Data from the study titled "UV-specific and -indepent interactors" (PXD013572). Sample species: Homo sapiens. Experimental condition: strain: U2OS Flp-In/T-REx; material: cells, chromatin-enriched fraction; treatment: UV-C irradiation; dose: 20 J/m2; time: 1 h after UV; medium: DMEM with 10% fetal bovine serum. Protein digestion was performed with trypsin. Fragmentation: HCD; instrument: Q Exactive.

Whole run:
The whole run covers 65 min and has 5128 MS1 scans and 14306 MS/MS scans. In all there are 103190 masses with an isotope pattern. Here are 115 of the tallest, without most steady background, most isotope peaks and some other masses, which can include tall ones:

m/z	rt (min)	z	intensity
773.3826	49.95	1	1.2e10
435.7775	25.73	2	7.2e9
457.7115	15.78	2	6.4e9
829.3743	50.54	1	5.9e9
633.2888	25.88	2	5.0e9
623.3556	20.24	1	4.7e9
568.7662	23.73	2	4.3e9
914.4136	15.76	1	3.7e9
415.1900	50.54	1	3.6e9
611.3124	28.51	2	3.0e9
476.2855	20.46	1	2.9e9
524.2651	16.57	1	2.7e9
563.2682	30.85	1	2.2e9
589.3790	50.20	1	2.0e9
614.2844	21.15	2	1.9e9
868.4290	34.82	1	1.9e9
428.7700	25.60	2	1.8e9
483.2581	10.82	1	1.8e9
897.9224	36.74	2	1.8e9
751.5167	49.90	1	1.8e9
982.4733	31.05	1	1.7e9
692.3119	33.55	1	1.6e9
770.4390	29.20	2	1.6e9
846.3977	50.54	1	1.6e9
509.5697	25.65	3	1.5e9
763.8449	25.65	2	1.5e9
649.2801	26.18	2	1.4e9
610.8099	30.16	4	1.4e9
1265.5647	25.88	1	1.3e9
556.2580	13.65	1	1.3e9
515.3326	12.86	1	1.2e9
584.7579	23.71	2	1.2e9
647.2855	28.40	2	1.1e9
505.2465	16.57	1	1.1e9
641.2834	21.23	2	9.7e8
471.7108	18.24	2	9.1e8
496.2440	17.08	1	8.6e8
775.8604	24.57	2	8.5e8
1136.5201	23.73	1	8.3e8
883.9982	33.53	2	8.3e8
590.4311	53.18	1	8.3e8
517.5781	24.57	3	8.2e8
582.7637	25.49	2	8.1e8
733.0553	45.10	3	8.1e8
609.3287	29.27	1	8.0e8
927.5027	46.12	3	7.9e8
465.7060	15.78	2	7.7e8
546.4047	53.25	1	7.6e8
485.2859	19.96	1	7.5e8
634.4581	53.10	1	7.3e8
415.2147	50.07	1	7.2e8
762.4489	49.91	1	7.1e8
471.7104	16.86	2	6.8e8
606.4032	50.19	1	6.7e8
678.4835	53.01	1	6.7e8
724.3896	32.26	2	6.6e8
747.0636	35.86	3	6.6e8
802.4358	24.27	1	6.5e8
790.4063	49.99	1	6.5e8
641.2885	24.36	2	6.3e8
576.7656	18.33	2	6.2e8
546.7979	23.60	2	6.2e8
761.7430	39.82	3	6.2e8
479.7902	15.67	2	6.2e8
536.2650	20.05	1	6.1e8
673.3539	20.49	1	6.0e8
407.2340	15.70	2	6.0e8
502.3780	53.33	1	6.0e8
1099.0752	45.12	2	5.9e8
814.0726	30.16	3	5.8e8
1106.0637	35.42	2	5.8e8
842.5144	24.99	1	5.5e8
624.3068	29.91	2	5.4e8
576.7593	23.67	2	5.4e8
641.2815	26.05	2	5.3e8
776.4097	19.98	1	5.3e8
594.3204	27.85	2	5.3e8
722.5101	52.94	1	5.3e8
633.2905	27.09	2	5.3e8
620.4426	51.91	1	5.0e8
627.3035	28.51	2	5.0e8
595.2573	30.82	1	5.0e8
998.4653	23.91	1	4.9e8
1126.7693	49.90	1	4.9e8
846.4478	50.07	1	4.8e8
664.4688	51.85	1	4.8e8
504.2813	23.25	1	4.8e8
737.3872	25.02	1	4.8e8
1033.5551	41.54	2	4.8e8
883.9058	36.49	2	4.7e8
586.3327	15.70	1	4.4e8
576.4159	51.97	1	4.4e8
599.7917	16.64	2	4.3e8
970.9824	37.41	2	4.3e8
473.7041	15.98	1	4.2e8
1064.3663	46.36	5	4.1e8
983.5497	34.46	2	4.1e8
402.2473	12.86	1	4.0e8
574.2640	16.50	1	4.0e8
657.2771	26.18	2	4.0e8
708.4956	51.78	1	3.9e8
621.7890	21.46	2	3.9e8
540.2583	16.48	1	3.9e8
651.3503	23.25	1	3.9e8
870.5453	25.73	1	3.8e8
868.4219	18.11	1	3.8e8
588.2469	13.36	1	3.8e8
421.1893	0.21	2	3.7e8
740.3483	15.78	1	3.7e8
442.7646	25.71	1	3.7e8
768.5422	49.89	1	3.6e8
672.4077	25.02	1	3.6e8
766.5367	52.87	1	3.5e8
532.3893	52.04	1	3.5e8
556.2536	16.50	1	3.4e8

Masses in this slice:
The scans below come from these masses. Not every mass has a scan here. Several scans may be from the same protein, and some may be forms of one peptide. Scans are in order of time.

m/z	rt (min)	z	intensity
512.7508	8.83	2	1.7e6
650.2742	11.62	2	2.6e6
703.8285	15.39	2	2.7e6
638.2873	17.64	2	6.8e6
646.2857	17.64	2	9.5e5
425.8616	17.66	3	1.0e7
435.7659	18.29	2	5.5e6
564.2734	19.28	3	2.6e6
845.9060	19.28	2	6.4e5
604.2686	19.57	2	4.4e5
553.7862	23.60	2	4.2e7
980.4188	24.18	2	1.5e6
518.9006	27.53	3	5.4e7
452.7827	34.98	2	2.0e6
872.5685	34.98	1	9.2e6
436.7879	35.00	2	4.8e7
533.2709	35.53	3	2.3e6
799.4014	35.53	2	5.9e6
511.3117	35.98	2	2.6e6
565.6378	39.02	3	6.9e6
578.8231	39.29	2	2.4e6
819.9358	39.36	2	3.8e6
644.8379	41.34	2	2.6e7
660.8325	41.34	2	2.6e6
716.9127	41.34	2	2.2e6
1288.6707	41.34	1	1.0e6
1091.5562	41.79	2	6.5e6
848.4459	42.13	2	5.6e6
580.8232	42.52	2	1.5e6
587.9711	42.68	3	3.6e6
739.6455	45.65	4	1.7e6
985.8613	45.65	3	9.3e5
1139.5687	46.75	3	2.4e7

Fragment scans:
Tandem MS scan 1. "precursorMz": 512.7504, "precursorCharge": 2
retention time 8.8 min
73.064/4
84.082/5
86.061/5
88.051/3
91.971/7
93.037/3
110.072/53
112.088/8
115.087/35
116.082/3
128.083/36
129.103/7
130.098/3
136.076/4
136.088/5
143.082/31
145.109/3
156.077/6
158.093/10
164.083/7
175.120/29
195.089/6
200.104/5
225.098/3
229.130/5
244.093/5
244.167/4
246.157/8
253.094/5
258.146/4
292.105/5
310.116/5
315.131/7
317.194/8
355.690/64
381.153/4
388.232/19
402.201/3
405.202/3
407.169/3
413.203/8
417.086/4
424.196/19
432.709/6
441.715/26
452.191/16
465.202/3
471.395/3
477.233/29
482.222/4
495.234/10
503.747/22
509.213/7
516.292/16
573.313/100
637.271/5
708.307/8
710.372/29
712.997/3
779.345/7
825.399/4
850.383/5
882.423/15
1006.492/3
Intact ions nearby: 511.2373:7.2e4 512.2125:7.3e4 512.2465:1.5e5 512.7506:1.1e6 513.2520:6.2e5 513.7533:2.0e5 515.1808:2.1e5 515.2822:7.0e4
Call: AAGDHGQAAAR (99%)
Labelled peaks:
y1+: 175.120
y2+: 246.157
y3+: 317.194
y4+: 388.232
y5+: 516.292
y6+: 573.313
y7+: 710.372
y7++: 355.690
y8+: 825.399
y8++: 413.203
y9+: 882.423
y9++: 441.715
y10++: 477.233
b2+: 143.082
b3+: 200.104
b4+: 315.131
b5+: 452.191
b6+: 509.213
b7+: 637.271
b8+: 708.307
b9+: 779.345
b10+: 850.383
y1-NH3+: 158.093
y2-NH3+: 229.130
y9-H2O++: 432.709
a2+: 115.087
a5+: 424.196
prec-H2O++: 503.747
int(HG): 195.089
int(DH-CO): 225.098
int(AGD): 244.093
int(DH): 253.094
int(GDH): 310.116
int(AGDH): 381.153
imm(H): 110.072
imm(R-NH3): 112.088

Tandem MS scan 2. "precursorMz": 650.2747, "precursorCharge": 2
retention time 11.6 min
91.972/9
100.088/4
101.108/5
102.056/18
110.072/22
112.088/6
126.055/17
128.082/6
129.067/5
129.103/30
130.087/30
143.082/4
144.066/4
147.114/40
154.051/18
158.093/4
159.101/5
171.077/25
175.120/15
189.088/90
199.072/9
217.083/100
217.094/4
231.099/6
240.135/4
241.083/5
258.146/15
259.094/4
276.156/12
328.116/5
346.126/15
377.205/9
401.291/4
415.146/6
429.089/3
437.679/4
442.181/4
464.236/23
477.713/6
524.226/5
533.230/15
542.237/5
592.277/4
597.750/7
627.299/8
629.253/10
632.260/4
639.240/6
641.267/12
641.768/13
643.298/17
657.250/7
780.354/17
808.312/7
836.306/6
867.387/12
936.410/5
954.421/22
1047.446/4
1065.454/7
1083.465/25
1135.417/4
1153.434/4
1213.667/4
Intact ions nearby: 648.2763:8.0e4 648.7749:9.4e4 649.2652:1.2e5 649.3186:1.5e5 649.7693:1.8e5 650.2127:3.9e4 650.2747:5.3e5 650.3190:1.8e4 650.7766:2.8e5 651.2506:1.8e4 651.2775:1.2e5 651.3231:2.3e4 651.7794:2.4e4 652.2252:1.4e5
Call: unidentified

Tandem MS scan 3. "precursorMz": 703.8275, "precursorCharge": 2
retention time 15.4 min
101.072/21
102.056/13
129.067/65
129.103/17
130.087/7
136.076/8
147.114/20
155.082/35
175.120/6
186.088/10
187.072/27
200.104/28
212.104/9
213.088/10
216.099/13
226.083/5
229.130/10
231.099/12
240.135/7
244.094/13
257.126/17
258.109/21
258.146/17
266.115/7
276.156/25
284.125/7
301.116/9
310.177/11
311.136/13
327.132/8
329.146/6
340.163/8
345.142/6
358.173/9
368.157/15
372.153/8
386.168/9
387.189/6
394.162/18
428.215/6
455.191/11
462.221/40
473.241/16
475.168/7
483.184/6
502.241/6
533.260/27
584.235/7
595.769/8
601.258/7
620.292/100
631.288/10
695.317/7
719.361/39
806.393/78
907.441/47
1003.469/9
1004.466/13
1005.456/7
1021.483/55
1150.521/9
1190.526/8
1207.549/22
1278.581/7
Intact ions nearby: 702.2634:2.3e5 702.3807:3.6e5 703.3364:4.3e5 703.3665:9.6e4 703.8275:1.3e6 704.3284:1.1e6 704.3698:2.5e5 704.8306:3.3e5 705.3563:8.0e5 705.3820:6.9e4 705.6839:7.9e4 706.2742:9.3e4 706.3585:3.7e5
Call: GAAGENTSVSAGEEK (99%)
Labelled peaks:
y1+: 147.114
y2+: 276.156
y4+: 462.221
y5+: 533.260
y6+: 620.292
y7+: 719.361
y8+: 806.393
y9+: 907.441
y10+: 1021.483
y11+: 1150.521
y12+: 1207.549
y13+: 1278.581
b2+: 129.067
b3+: 200.104
b4+: 257.126
b5+: 386.168
b7+: 601.258
y1-H2O+: 129.103
y1-NH3+: 130.087
y2-H2O+: 258.146
y3-H2O+: 387.189
y10-H2O+: 1003.469
y10-NH3+: 1004.466
y10-H2O++: 502.241
y12-NH3+: 1190.526
y12-NH3++: 595.769
y13-NH3++: 631.288
b5-H2O+: 368.157
b6-NH3+: 483.184
b7-NH3+: 584.235
a2+: 101.072
a4+: 229.130
a5+: 358.173
prec-NH3++: 695.317
int(GE): 187.072
int(NT): 216.099
int(EN-H2O): 226.083
int(EN): 244.094
int(AGE): 258.109
int(GEN): 301.116
int(ENT-H2O): 327.132
int(AAGE): 329.146
int(ENT): 345.142
int(AGEN): 372.153
imm(E): 102.056

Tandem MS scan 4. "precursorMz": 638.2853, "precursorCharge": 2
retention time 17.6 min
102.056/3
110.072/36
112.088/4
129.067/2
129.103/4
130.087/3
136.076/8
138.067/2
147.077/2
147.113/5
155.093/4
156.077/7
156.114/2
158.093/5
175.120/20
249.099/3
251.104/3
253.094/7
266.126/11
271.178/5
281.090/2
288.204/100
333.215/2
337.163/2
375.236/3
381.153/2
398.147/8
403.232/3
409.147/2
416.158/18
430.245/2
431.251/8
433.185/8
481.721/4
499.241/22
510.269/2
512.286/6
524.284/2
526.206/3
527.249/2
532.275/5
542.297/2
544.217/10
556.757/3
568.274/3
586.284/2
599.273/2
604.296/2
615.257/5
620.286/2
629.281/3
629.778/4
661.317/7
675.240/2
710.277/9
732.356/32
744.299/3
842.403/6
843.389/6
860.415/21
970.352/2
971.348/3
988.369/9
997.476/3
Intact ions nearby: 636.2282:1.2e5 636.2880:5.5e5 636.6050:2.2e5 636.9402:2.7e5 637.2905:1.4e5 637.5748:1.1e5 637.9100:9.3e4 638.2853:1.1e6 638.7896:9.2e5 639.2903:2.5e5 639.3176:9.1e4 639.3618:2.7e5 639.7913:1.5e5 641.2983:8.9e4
Call: YDHQAEEDLR (99%)
Labelled peaks:
y1+: 175.120
y2+: 288.204
y3+: 403.232
y4+: 532.275
y5+: 661.317
y6+: 732.356
y7+: 860.415
y8+: 997.476
y8++: 499.241
y9++: 556.757
b3+: 416.158
b4+: 544.217
b5+: 615.257
b6+: 744.299
b8+: 988.369
y1-NH3+: 158.093
y2-NH3+: 271.178
y7-H2O+: 842.403
y7-NH3+: 843.389
b3-H2O+: 398.147
b4-H2O+: 526.206
b8-H2O+: 970.352
b8-NH3+: 971.348
a2+: 251.104
prec-H2O++: 629.281
prec-NH3++: 629.778
int(DH): 253.094
int(HQ): 266.126
int(HQA): 337.163
int(DHQ): 381.153
imm(E): 102.056
imm(H): 110.072
imm(R-NH3): 112.088
imm(Y): 136.076

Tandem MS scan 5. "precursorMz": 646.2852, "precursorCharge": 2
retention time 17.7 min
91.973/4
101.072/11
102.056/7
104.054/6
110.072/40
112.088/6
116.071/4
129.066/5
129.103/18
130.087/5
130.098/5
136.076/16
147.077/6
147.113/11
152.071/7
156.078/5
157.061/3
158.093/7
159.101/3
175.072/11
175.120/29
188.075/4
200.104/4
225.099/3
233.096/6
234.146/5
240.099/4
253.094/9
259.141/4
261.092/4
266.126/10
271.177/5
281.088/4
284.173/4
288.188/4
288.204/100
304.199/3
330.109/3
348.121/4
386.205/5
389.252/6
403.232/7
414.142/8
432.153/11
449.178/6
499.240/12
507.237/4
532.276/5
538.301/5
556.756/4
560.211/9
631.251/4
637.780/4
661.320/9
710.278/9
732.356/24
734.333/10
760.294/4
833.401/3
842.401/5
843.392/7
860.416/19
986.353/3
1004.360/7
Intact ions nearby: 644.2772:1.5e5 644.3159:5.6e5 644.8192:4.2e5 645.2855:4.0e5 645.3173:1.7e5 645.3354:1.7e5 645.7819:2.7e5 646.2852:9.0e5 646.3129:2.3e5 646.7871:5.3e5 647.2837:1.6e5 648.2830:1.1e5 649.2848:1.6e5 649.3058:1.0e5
Call: YDH[Oxidation]QAEEDLR (35%)
Labelled peaks:
y1+: 175.120
y2+: 288.204
y3+: 403.232
y4+: 532.276
y5+: 661.320
y6+: 732.356
y7+: 860.416
y8++: 507.237
b3+: 432.153
b4+: 560.211
b5+: 631.251
b6+: 760.294
b8+: 1004.360
y1-NH3+: 158.093
y2-NH3+: 271.177
y3-NH3+: 386.205
y7-H2O+: 842.401
y7-NH3+: 843.392
b3-H2O+: 414.142
b8-H2O+: 986.353
int(QA): 200.104
imm(Q): 101.072
imm(E): 102.056
imm(H): 110.072
imm(R-NH3): 112.088
imm(Y): 136.076

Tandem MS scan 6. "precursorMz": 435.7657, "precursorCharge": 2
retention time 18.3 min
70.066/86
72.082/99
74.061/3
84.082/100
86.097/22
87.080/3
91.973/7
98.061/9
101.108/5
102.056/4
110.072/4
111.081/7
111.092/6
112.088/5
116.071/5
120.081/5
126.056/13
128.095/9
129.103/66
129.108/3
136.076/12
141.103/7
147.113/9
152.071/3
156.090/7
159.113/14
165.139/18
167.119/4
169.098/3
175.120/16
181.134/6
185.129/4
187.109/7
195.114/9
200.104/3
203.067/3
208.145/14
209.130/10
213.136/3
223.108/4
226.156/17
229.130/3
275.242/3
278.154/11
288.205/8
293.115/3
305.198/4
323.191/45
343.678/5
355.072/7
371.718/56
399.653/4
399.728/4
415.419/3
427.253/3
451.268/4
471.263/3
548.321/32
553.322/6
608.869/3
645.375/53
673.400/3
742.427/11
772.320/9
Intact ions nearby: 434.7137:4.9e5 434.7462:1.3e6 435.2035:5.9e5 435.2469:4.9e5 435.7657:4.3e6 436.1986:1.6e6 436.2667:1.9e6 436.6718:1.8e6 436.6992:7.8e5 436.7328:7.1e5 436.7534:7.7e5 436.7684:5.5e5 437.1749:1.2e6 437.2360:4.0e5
Call: KPPPYLR (99%)
Labelled peaks:
y1+: 175.120
y2+: 288.205
y3+: 451.268
y4+: 548.321
y5+: 645.375
y5++: 323.191
y6+: 742.427
y6++: 371.718
b2+: 226.156
b2-H2O+: 208.145
b2-NH3+: 209.130
b3-H2O+: 305.198
a1+: 101.108
prec-NH3++: 427.253
int(PP-CO): 167.119
int(PP): 195.114
int(PPYL): 471.263
imm(P): 70.066
imm(K-NH3): 84.082
imm(L/I): 86.097
imm(R-NH3): 112.088
imm(Y): 136.076

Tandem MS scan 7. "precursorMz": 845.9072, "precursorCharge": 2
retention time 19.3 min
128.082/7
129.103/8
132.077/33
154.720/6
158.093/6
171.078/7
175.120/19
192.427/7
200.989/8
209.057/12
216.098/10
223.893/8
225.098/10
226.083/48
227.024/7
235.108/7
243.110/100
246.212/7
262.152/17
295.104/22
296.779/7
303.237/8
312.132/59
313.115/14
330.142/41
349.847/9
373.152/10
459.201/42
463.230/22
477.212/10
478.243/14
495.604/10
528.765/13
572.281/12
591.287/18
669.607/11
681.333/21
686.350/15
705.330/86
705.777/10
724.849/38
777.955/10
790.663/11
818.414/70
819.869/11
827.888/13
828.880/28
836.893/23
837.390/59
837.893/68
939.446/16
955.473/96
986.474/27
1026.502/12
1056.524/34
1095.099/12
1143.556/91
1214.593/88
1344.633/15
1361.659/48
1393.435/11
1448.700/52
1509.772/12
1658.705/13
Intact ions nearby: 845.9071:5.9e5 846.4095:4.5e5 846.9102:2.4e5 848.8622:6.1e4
Call: NQSFASTHLNQNSSR (99%)
Labelled peaks:
y1+: 175.120
y2+: 262.152
y4+: 463.230
y5+: 591.287
y6+: 705.330
y7+: 818.414
y8+: 955.473
y8++: 478.243
y9+: 1056.524
y9++: 528.765
y10+: 1143.556
y10++: 572.281
y11+: 1214.593
y12+: 1361.659
y12++: 681.333
y13+: 1448.700
y13++: 724.849
b2+: 243.110
b3+: 330.142
b4+: 477.212
b9+: 986.474
y1-NH3+: 158.093
y12-NH3+: 1344.633
b2-H2O+: 225.098
b2-NH3+: 226.083
b3-H2O+: 312.132
b3-NH3+: 313.115
b4-H2O+: 459.201
prec-H2O++: 836.893
prec-NH3++: 837.390
int(QS): 216.098
int(SF): 235.108
prec-NH3++ isotope: 837.893

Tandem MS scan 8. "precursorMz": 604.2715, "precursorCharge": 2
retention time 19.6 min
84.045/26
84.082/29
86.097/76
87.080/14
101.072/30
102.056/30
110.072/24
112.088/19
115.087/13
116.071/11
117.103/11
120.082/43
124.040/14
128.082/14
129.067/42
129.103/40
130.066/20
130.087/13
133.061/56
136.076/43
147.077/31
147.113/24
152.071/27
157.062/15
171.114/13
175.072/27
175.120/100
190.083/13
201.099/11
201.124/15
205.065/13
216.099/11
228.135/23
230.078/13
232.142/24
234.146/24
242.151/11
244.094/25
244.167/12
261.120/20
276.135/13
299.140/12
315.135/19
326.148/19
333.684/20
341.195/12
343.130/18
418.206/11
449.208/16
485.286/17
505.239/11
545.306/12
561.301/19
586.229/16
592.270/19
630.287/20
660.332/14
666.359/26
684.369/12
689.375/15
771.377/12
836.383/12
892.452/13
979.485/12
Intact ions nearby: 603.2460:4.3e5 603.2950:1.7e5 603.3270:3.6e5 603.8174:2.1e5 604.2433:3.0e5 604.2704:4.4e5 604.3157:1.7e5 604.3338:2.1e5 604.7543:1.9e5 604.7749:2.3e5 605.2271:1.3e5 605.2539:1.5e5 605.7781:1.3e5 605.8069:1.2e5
Call: GADQNEMDISK (99%)
Labelled peaks:
y1+: 147.113
y2+: 234.146
y7+: 836.383
b2+: 129.067
b3+: 244.094
y1-H2O+: 129.103
y1-NH3+: 130.087
a2+: 101.072
a3+: 216.099
imm(E-H2O): 84.045
imm(K-NH3): 84.082
imm(L/I): 86.097
imm(E): 102.056

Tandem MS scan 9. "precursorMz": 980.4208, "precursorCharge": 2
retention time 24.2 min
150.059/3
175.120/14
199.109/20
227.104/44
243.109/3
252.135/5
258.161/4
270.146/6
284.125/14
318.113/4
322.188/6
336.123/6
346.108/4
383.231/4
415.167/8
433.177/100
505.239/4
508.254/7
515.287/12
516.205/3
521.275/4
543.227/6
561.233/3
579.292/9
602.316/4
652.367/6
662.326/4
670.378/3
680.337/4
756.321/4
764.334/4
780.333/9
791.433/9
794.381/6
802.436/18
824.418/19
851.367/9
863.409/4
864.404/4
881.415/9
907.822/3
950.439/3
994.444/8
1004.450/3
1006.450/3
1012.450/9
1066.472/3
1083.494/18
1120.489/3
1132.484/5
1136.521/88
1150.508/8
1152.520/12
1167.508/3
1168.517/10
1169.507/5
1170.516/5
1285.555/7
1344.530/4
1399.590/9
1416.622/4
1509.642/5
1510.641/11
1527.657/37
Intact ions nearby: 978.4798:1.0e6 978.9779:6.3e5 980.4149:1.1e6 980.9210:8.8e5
Call: ALHGEATNSMASDNQPEGM (99%)
Labelled peaks:
y1+: 150.059
y3+: 336.123
y4+: 433.177
y5+: 561.233
b3+: 322.188
b5+: 508.254
b6+: 579.292
b7+: 680.337
b8+: 794.381
b9+: 881.415
b10+: 1012.450
b11+: 1083.494
b12+: 1170.516
b13+: 1285.555
b14+: 1399.590
b15+: 1527.657
b15++: 764.334
y3-H2O+: 318.113
y4-H2O+: 415.167
y5-H2O+: 543.227
b7-H2O+: 662.326
b9-H2O+: 863.409
b10-H2O+: 994.444
b11-NH3+: 1066.472
b12-H2O+: 1152.520
b15-H2O+: 1509.642
b15-NH3+: 1510.641
int(PE-CO): 199.109
int(PE): 227.104
int(NQ): 243.109
int(PEG): 284.125

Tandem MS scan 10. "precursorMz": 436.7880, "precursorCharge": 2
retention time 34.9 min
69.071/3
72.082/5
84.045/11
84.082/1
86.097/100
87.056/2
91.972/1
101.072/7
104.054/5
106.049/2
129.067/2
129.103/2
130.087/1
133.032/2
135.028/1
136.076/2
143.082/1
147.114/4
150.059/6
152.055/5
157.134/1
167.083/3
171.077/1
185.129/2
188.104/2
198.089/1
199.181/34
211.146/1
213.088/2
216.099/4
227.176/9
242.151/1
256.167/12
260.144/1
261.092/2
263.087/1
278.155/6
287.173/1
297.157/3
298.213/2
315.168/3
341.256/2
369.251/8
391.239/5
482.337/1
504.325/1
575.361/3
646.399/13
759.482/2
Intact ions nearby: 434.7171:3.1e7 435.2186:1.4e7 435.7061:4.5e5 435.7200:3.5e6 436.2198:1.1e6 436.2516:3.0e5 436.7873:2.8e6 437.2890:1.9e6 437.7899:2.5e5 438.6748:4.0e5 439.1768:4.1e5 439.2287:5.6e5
Call: ILAAIIMK (99%)
Labelled peaks:
y1+: 147.114
y2+: 278.155
y3+: 391.239
y4+: 504.325
y5+: 575.361
y6+: 646.399
y7+: 759.482
b2+: 227.176
b3+: 298.213
b4+: 369.251
b5+: 482.337
y1-H2O+: 129.103
y1-NH3+: 130.087
y2-H2O+: 260.144
a2+: 199.181
a4+: 341.256
int(AA): 143.082
int(LA-CO): 157.134
int(LA): 185.129
int(LAA): 256.167
imm(K-NH3): 84.082
imm(L/I): 86.097
imm(M): 104.054

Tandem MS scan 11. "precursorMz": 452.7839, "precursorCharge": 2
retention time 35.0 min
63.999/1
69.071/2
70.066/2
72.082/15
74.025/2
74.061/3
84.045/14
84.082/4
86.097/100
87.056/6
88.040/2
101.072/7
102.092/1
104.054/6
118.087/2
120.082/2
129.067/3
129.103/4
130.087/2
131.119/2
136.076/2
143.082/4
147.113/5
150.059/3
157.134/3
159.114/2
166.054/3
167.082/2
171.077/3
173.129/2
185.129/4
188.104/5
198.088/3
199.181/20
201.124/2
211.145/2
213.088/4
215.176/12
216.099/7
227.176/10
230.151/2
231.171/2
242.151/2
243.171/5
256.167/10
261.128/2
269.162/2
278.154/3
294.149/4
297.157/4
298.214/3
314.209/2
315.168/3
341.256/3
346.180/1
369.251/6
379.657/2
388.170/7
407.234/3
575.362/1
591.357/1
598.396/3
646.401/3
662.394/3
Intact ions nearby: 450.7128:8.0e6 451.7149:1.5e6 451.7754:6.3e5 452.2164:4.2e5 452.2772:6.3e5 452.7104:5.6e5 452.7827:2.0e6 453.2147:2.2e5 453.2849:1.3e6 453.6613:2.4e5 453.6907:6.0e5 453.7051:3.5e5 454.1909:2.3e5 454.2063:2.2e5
Call: no peptide assigned

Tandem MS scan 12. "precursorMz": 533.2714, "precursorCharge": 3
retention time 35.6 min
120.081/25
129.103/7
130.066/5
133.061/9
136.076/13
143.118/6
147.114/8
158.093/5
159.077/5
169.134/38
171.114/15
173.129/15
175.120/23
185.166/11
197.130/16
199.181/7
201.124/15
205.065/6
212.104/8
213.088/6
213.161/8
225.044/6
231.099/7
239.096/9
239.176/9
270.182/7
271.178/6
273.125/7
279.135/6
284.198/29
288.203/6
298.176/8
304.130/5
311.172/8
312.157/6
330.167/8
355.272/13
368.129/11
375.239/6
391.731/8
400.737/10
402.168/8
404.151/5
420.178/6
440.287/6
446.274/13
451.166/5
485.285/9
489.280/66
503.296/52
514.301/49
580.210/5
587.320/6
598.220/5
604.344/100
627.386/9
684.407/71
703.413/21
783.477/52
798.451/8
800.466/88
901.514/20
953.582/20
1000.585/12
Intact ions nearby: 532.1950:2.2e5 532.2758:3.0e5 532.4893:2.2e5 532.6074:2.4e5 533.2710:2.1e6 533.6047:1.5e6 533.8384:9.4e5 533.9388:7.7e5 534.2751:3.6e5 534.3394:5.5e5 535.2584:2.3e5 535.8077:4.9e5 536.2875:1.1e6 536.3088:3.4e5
Call: M[Dioxidation]GFTEVTPVTGASLR (85%)
Labelled peaks:
y1+: 175.120
y2+: 288.203
y3+: 375.239
y4+: 446.274
y5+: 503.296
y6+: 604.344
y7+: 703.413
y8+: 800.466
y8++: 400.737
y9+: 901.514
y10+: 1000.585
b3+: 368.129
b5+: 598.220
y1-NH3+: 158.093
y2-NH3+: 271.178
y5-H2O+: 485.285
y6-NH3+: 587.320
y8-H2O++: 391.731
b4-H2O+: 451.166
b5-H2O+: 580.210
int(TG): 159.077
int(PV-CO): 169.134
int(VT-CO): 173.129
int(PV): 197.130
int(VT): 201.124
int(TE-H2O): 213.088
int(TE): 231.099
int(VTP): 298.176
int(TEV-H2O): 312.157
int(TEV): 330.167
imm(F): 120.081

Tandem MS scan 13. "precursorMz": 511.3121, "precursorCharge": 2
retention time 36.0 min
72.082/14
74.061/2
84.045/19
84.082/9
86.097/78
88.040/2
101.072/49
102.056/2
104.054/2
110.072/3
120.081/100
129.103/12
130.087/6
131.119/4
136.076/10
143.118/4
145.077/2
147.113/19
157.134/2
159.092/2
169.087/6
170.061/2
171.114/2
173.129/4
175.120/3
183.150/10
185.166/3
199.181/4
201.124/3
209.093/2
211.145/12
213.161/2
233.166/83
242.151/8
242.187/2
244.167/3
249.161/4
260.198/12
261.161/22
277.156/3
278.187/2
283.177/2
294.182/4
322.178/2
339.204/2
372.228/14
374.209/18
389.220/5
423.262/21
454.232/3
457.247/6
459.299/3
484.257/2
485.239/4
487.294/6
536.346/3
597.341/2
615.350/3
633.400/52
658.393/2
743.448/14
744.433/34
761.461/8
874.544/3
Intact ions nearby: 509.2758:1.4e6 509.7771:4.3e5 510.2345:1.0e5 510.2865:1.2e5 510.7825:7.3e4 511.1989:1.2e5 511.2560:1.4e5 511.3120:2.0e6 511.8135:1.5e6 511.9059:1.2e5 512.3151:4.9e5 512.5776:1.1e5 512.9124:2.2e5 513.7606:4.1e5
Call: FLQPIYLK (99%)
Labelled peaks:
y1+: 147.113
y2+: 260.198
y3+: 423.262
y4+: 536.346
y5+: 633.400
y6+: 761.461
y7+: 874.544
b2+: 261.161
b3+: 389.220
y1-H2O+: 129.103
y1-NH3+: 130.087
y2-H2O+: 242.187
y6-NH3+: 744.433
a2+: 233.166
int(PI-CO): 183.150
int(PI): 211.145
int(LQ): 242.151
int(IY-CO): 249.161
int(IY): 277.156
int(LQP): 339.204
int(PIY): 374.209
int(PIYL): 487.294
imm(Q-NH3): 84.045
imm(K-NH3): 84.082
imm(L/I): 86.097
imm(Q): 101.072
imm(F): 120.081
imm(Y): 136.076

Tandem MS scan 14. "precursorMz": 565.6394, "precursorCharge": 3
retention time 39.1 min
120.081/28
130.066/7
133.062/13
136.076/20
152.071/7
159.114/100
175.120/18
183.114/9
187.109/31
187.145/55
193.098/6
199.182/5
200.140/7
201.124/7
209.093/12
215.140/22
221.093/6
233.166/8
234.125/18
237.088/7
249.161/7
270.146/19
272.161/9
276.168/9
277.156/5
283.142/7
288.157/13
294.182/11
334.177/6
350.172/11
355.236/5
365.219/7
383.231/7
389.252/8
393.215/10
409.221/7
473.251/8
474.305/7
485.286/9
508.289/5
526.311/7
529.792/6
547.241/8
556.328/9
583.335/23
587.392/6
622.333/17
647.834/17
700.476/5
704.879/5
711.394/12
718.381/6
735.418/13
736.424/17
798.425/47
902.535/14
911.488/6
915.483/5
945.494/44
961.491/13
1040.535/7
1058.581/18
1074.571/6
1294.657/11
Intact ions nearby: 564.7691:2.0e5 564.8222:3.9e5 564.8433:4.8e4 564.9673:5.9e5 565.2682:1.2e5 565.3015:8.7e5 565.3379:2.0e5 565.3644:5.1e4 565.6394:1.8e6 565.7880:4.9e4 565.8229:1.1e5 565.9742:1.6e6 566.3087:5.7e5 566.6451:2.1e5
Call: unassigned

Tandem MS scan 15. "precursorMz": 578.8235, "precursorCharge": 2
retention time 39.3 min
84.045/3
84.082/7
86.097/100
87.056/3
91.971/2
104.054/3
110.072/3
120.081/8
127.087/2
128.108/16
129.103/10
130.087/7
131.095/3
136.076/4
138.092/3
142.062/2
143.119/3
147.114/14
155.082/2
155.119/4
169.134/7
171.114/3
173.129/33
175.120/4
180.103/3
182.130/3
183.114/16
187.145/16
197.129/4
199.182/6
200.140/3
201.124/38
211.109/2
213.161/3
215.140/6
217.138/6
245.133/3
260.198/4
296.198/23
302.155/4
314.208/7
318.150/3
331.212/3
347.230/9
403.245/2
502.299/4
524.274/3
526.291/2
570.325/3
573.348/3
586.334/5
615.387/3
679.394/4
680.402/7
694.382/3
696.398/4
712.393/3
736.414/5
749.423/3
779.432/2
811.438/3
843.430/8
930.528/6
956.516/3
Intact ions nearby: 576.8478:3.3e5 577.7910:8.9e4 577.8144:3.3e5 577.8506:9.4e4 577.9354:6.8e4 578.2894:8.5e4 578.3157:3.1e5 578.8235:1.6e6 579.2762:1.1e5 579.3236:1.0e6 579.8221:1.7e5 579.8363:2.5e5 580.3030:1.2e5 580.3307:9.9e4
Call: VTIM[Dioxidation]GIYSIK (75%)
Labelled peaks:
y1+: 147.114
y2+: 260.198
y3+: 347.230
y6+: 680.402
y7+: 843.430
y8+: 956.516
b2+: 201.124
b3+: 314.208
y1-H2O+: 129.103
y1-NH3+: 130.087
b2-H2O+: 183.114
b3-H2O+: 296.198
a2+: 173.129
int(GI-CO): 143.119
int(GI): 171.114
int(TI-CO): 187.145
int(TI-H2O): 197.129
int(TI): 215.140
imm(K-NH3): 84.082
imm(L/I): 86.097
imm(M): 104.054
imm(Y): 136.076

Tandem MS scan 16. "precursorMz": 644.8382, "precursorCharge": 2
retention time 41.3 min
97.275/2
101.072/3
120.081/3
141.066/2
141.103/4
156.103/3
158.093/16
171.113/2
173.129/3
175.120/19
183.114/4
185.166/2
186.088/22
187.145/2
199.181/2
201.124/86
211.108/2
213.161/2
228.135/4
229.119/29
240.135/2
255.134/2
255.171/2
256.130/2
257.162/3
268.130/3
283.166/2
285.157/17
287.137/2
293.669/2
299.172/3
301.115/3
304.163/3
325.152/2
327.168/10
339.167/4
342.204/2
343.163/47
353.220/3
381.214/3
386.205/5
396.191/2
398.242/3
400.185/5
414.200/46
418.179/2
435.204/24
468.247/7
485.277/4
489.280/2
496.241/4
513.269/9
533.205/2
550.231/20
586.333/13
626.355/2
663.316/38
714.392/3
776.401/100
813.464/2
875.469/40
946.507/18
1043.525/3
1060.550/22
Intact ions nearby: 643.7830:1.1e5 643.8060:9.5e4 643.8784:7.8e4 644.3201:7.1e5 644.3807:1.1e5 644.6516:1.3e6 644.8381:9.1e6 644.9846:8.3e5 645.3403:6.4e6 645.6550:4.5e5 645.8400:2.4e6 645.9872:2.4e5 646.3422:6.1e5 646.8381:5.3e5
Call: DINAVLIDMER (99%)
Labelled peaks:
y1+: 175.120
y2+: 304.163
y3+: 435.204
y4+: 550.231
y5+: 663.316
y6+: 776.401
y7+: 875.469
y8+: 946.507
y9+: 1060.550
b2+: 229.119
b3+: 343.163
b4+: 414.200
b5+: 513.269
b6+: 626.355
y1-NH3+: 158.093
y2-NH3+: 287.137
y3-NH3+: 418.179
y4-NH3+: 533.205
y9-NH3+: 1043.525
b2-H2O+: 211.108
b3-H2O+: 325.152
b4-H2O+: 396.191
b5-NH3+: 496.241
a2+: 201.124
a4+: 386.205
a5+: 485.277
int(AV): 171.113
int(VL-CO): 185.166
int(NA): 186.088
int(VL): 213.161
int(IN): 228.135
int(NAV): 285.157
int(INA): 299.172
int(LID): 342.204
int(INAV): 398.242

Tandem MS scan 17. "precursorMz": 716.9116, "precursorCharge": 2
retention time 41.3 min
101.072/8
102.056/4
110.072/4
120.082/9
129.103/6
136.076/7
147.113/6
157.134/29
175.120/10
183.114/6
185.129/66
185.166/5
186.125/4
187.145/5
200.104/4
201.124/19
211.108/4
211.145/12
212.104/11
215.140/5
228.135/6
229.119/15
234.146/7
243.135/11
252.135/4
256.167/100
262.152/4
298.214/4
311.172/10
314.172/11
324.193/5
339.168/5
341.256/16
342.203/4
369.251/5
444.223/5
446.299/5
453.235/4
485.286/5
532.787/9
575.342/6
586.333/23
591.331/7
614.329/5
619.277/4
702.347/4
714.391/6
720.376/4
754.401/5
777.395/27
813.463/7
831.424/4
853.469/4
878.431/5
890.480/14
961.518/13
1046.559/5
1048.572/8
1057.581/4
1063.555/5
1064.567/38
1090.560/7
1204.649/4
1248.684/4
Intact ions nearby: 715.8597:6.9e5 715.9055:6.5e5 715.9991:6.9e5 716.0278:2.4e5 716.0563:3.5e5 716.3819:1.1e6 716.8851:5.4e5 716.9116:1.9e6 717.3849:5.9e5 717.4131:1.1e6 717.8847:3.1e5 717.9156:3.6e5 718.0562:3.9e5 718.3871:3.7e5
Call: no confident match

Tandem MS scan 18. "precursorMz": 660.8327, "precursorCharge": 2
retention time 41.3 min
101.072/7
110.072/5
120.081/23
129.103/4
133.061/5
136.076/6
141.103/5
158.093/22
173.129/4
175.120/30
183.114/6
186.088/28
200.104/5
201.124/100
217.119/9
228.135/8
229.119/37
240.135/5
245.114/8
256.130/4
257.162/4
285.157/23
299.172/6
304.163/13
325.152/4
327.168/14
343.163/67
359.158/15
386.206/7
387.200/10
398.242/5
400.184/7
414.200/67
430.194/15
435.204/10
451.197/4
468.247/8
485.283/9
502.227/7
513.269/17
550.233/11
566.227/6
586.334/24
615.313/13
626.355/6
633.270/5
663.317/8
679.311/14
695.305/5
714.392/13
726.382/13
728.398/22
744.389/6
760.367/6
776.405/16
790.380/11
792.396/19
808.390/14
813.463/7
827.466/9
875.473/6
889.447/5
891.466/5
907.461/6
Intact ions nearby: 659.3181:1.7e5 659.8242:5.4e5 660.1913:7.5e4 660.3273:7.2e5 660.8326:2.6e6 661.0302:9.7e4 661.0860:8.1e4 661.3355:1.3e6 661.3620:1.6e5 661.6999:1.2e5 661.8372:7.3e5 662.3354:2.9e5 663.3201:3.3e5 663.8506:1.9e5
Call: not identified

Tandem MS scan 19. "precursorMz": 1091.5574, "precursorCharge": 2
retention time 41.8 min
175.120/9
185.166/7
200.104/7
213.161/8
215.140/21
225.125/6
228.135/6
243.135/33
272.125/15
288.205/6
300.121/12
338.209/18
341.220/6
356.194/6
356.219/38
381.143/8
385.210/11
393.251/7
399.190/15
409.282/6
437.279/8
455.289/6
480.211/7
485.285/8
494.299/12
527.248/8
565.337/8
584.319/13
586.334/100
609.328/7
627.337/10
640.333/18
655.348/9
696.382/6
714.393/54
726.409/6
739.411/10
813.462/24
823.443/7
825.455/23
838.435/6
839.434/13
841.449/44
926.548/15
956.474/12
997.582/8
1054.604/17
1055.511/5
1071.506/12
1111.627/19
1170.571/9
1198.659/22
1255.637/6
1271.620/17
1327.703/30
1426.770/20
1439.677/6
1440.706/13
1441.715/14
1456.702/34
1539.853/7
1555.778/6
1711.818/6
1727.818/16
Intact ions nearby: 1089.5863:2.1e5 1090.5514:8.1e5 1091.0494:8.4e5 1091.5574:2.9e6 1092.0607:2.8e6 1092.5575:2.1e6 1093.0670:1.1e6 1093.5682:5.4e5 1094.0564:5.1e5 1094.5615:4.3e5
Call: EILVGDVGQTVDDP[Oxidation]YATFVK (75%)
Labelled peaks:
y3+: 393.251
y4+: 494.299
y5+: 565.337
y7+: 841.449
y8+: 956.474
y9+: 1071.506
y10+: 1170.571
y11+: 1271.620
y13+: 1456.702
y14+: 1555.778
y16+: 1727.818
b2+: 243.135
b3+: 356.219
b4+: 455.289
b6+: 627.337
b7+: 726.409
y7-H2O+: 823.443
y13-NH3+: 1439.677
b2-H2O+: 225.125
b3-H2O+: 338.209
b4-H2O+: 437.279
b6-H2O+: 609.328
a2+: 215.140
int(VGD): 272.125
int(LVGD): 385.210

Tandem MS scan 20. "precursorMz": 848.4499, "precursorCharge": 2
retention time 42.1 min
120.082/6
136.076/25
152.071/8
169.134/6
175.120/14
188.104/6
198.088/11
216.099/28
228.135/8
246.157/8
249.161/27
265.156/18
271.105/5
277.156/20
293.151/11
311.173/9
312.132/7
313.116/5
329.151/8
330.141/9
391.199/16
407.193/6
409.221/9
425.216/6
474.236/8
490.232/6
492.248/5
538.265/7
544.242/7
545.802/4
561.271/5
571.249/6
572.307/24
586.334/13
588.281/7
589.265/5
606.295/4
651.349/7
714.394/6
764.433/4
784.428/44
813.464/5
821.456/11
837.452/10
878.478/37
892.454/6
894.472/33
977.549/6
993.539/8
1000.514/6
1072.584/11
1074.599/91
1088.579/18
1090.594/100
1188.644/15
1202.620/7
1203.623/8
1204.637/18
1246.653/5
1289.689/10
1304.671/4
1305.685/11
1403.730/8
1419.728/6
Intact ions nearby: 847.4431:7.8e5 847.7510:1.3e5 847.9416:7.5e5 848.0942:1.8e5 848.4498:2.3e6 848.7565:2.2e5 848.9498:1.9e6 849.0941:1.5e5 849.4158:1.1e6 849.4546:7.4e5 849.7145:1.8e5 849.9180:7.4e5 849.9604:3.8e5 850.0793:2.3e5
Call: YLNTNP[Oxidation]VGGLLEYAR (70%)
Labelled peaks:
y1+: 175.120
y2+: 246.157
y3+: 409.221
y4+: 538.265
y5+: 651.349
y6+: 764.433
y7+: 821.456
y8+: 878.478
y9+: 977.549
y10+: 1090.594
y10++: 545.802
y11+: 1204.637
y12+: 1305.685
y13+: 1419.728
b2+: 277.156
b3+: 391.199
b4+: 492.248
b5+: 606.295
y10-H2O+: 1072.584
b4-H2O+: 474.236
b5-H2O+: 588.281
b5-NH3+: 589.265
a2+: 249.161
int(NT-CO): 188.104
int(NT-H2O): 198.088
int(NT): 216.099
int(LN): 228.135
int(NTN-H2O): 312.132
int(NTN): 330.141
imm(Y): 136.076

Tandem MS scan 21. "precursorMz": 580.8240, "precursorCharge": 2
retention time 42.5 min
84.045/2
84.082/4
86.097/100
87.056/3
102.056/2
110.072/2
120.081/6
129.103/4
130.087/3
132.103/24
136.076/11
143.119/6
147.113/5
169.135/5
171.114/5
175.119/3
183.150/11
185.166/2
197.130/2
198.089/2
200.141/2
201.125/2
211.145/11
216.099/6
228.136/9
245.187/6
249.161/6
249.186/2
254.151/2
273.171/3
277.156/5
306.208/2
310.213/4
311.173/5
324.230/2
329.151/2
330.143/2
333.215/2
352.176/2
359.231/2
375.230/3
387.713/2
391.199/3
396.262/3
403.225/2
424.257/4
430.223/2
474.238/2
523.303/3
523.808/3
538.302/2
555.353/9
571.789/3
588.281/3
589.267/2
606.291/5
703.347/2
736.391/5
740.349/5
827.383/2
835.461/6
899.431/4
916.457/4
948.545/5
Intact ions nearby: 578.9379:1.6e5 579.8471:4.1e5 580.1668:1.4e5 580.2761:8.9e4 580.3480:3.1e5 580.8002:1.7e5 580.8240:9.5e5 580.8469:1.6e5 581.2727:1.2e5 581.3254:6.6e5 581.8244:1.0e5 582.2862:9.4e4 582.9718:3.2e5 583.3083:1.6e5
Call: YLNTNPVGGLL (99%)
Labelled peaks:
y1+: 132.103
y2+: 245.187
y4+: 359.231
y6+: 555.353
b2+: 277.156
b3+: 391.199
b5+: 606.291
b6+: 703.347
b9+: 916.457
b4-H2O+: 474.238
b5-H2O+: 588.281
b5-NH3+: 589.267
b9-NH3+: 899.431
a2+: 249.161
int(GL-CO): 143.119
int(PV-CO): 169.135
int(GL): 171.114
int(PV): 197.130
int(NT-H2O): 198.089
int(LN-CO): 200.141
int(NT): 216.099
int(LN): 228.136
int(PVG): 254.151
int(NPV): 311.173
int(NTN): 330.143
int(PVGGL): 424.257
imm(L/I): 86.097
imm(N): 87.056
imm(Y): 136.076

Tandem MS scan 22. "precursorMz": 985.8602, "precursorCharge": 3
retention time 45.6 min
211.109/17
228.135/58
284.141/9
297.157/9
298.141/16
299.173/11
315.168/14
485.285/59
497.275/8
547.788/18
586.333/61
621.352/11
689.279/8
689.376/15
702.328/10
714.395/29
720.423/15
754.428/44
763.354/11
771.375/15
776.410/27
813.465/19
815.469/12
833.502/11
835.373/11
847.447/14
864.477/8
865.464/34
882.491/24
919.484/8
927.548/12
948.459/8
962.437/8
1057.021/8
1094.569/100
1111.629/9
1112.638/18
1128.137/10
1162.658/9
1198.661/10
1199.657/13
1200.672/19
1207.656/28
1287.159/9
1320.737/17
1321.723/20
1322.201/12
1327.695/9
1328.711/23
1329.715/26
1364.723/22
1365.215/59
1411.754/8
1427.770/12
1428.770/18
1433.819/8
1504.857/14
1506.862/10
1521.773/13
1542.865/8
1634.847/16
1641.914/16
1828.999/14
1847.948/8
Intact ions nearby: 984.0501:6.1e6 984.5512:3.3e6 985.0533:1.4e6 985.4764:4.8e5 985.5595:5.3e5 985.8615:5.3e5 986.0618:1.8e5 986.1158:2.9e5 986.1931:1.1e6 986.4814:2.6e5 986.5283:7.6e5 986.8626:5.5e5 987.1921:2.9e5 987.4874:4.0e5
Call: NLSSDDANVLVWHALLLPDQPPYHLK (90%)
Labelled peaks:
y6+: 754.428
y7+: 882.491
y9+: 1094.569
y9++: 547.788
y10+: 1207.656
y11+: 1320.737
y12+: 1433.819
y13+: 1504.857
y14+: 1641.914
y20++: 1162.658
y24++: 1364.723
b2+: 228.135
b3+: 315.168
y7-NH3+: 865.464
b2-NH3+: 211.109
b3-H2O+: 297.157
b3-NH3+: 298.141
y24++ isotope: 1365.215

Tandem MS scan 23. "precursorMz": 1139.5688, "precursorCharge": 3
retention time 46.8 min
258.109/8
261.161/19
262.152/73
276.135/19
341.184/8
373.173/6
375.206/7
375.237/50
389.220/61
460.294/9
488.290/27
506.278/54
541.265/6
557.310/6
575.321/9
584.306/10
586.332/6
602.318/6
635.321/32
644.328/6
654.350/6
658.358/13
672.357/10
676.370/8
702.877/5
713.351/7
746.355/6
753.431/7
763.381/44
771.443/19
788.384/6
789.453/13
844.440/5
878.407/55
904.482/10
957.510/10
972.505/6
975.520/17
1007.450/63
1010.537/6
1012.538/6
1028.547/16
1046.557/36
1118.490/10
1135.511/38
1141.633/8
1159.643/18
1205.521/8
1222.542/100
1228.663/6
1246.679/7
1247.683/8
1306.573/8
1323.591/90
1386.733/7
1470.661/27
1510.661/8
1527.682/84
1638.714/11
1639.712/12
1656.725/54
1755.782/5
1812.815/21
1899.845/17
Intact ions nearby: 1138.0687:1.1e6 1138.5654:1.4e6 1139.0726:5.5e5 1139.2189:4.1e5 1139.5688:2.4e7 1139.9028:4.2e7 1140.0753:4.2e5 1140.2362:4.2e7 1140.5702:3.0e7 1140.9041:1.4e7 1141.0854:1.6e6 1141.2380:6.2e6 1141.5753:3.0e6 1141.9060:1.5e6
Call: LFQVSTLDAALSGTLSGVEGFTSQEDQEMLSR (99%)
Labelled peaks:
y2+: 262.152
y3+: 375.237
y4+: 506.278
y5+: 635.321
y6+: 763.381
y7+: 878.407
y8+: 1007.450
y9+: 1135.511
y10+: 1222.542
y11+: 1323.591
y12+: 1470.661
y13+: 1527.682
y14+: 1656.725
y15+: 1755.782
y16+: 1812.815
y17+: 1899.845
b2+: 261.161
b3+: 389.220
b4+: 488.290
b5+: 575.321
b6+: 676.370
b7+: 789.453
b8+: 904.482
b9+: 975.520
b10+: 1046.557
b11+: 1159.643
b12+: 1246.679
y6-NH3+: 746.355
y9-NH3+: 1118.490
y10-NH3+: 1205.521
y11-NH3+: 1306.573
y13-NH3+: 1510.661
y14-H2O+: 1638.714
y14-NH3+: 1639.712
b5-H2O+: 557.310
b6-H2O+: 658.358
b7-H2O+: 771.443
b9-H2O+: 957.510
b10-H2O+: 1028.547
b11-H2O+: 1141.633
b12-H2O+: 1228.663
b14-H2O+: 1386.733
a4+: 460.294
int(QE): 258.109
int(FQ): 276.135
int(SGVE): 373.173
int(FQV): 375.206
b12+ isotope: 1247.683

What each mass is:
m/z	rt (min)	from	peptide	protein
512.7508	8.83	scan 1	AAGDHGQAAAR	TSPYL5
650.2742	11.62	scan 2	unassigned	-
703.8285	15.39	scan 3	GAAGENTSVSAGEEK	TSPYL5
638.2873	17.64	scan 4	YDHQAEEDLR	CNN3
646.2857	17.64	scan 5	YDH[Oxidation]QAEEDLR (only a guess)	CNN3, if the peptide is right
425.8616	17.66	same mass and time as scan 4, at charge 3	YDHQAEEDLR	CNN3
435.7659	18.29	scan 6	KPPPYLR	UBE2L6
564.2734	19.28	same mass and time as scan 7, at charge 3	NQSFASTHLNQNSSR	KIF20A
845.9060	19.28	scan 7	NQSFASTHLNQNSSR	KIF20A
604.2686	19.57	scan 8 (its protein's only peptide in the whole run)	GADQNEMDISK	BPTF (rests on one peptide)
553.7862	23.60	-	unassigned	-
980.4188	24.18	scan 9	ALHGEATNSMASDNQPEGM	ADAR
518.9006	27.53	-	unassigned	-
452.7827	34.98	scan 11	unassigned	-
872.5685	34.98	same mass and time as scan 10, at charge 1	ILAAIIMK	ADAR
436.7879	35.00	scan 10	ILAAIIMK	ADAR
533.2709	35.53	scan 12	M[Dioxidation]GFTEVTPVTGASLR	ADAR
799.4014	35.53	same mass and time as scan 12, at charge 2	M[Dioxidation]GFTEVTPVTGASLR	ADAR
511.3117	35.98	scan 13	FLQPIYLK	ADAR
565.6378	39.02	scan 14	unassigned	-
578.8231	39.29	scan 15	VTIM[Dioxidation]GIYSIK (uncertain)	MCM5, if the peptide is right
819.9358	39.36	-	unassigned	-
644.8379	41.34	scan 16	DINAVLIDMER	ADAR
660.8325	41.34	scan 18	unassigned	-
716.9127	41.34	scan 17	unassigned	-
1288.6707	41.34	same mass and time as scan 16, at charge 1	DINAVLIDMER	ADAR
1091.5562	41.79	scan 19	EILVGDVGQTVDDP[Oxidation]YATFVK (uncertain)	CFL1, if the peptide is right
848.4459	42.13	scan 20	YLNTNP[Oxidation]VGGLLEYAR (uncertain)	ADAR, if the peptide is right
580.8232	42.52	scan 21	YLNTNPVGGLL	ADAR
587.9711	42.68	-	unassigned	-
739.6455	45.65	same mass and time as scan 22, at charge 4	NLSSDDANVLVWHALLLPDQPPYHLK	UBE2L6
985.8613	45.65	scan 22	NLSSDDANVLVWHALLLPDQPPYHLK	UBE2L6
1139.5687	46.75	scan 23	LFQVSTLDAALSGTLSGVEGFTSQEDQEMLSR	MCM5

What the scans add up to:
- Scans 1 and 3: 2 peptides of Testis-specific Y-encoded-like protein 5 (TSPYL5, Q86VY4). These scans cover residues 93-103 and 171-185 of its 417 residues.
- Scans 6 and 22: 2 peptides of Ubiquitin/ISG15-conjugating enzyme E2 L6 (UBE2L6, O14933). These scans cover residues 17-49 of its 153 residues.
- Scans 9, 10, 12, 13, 16 and 21: 6 peptides of Double-stranded RNA-specific adenosine deaminase (ADAR, P55265). These scans cover residues 329-339, 679-697, 722-732, 802-816, 868-875 and 1056-1063 of its 1226 residues. Scan 20 may belong here too.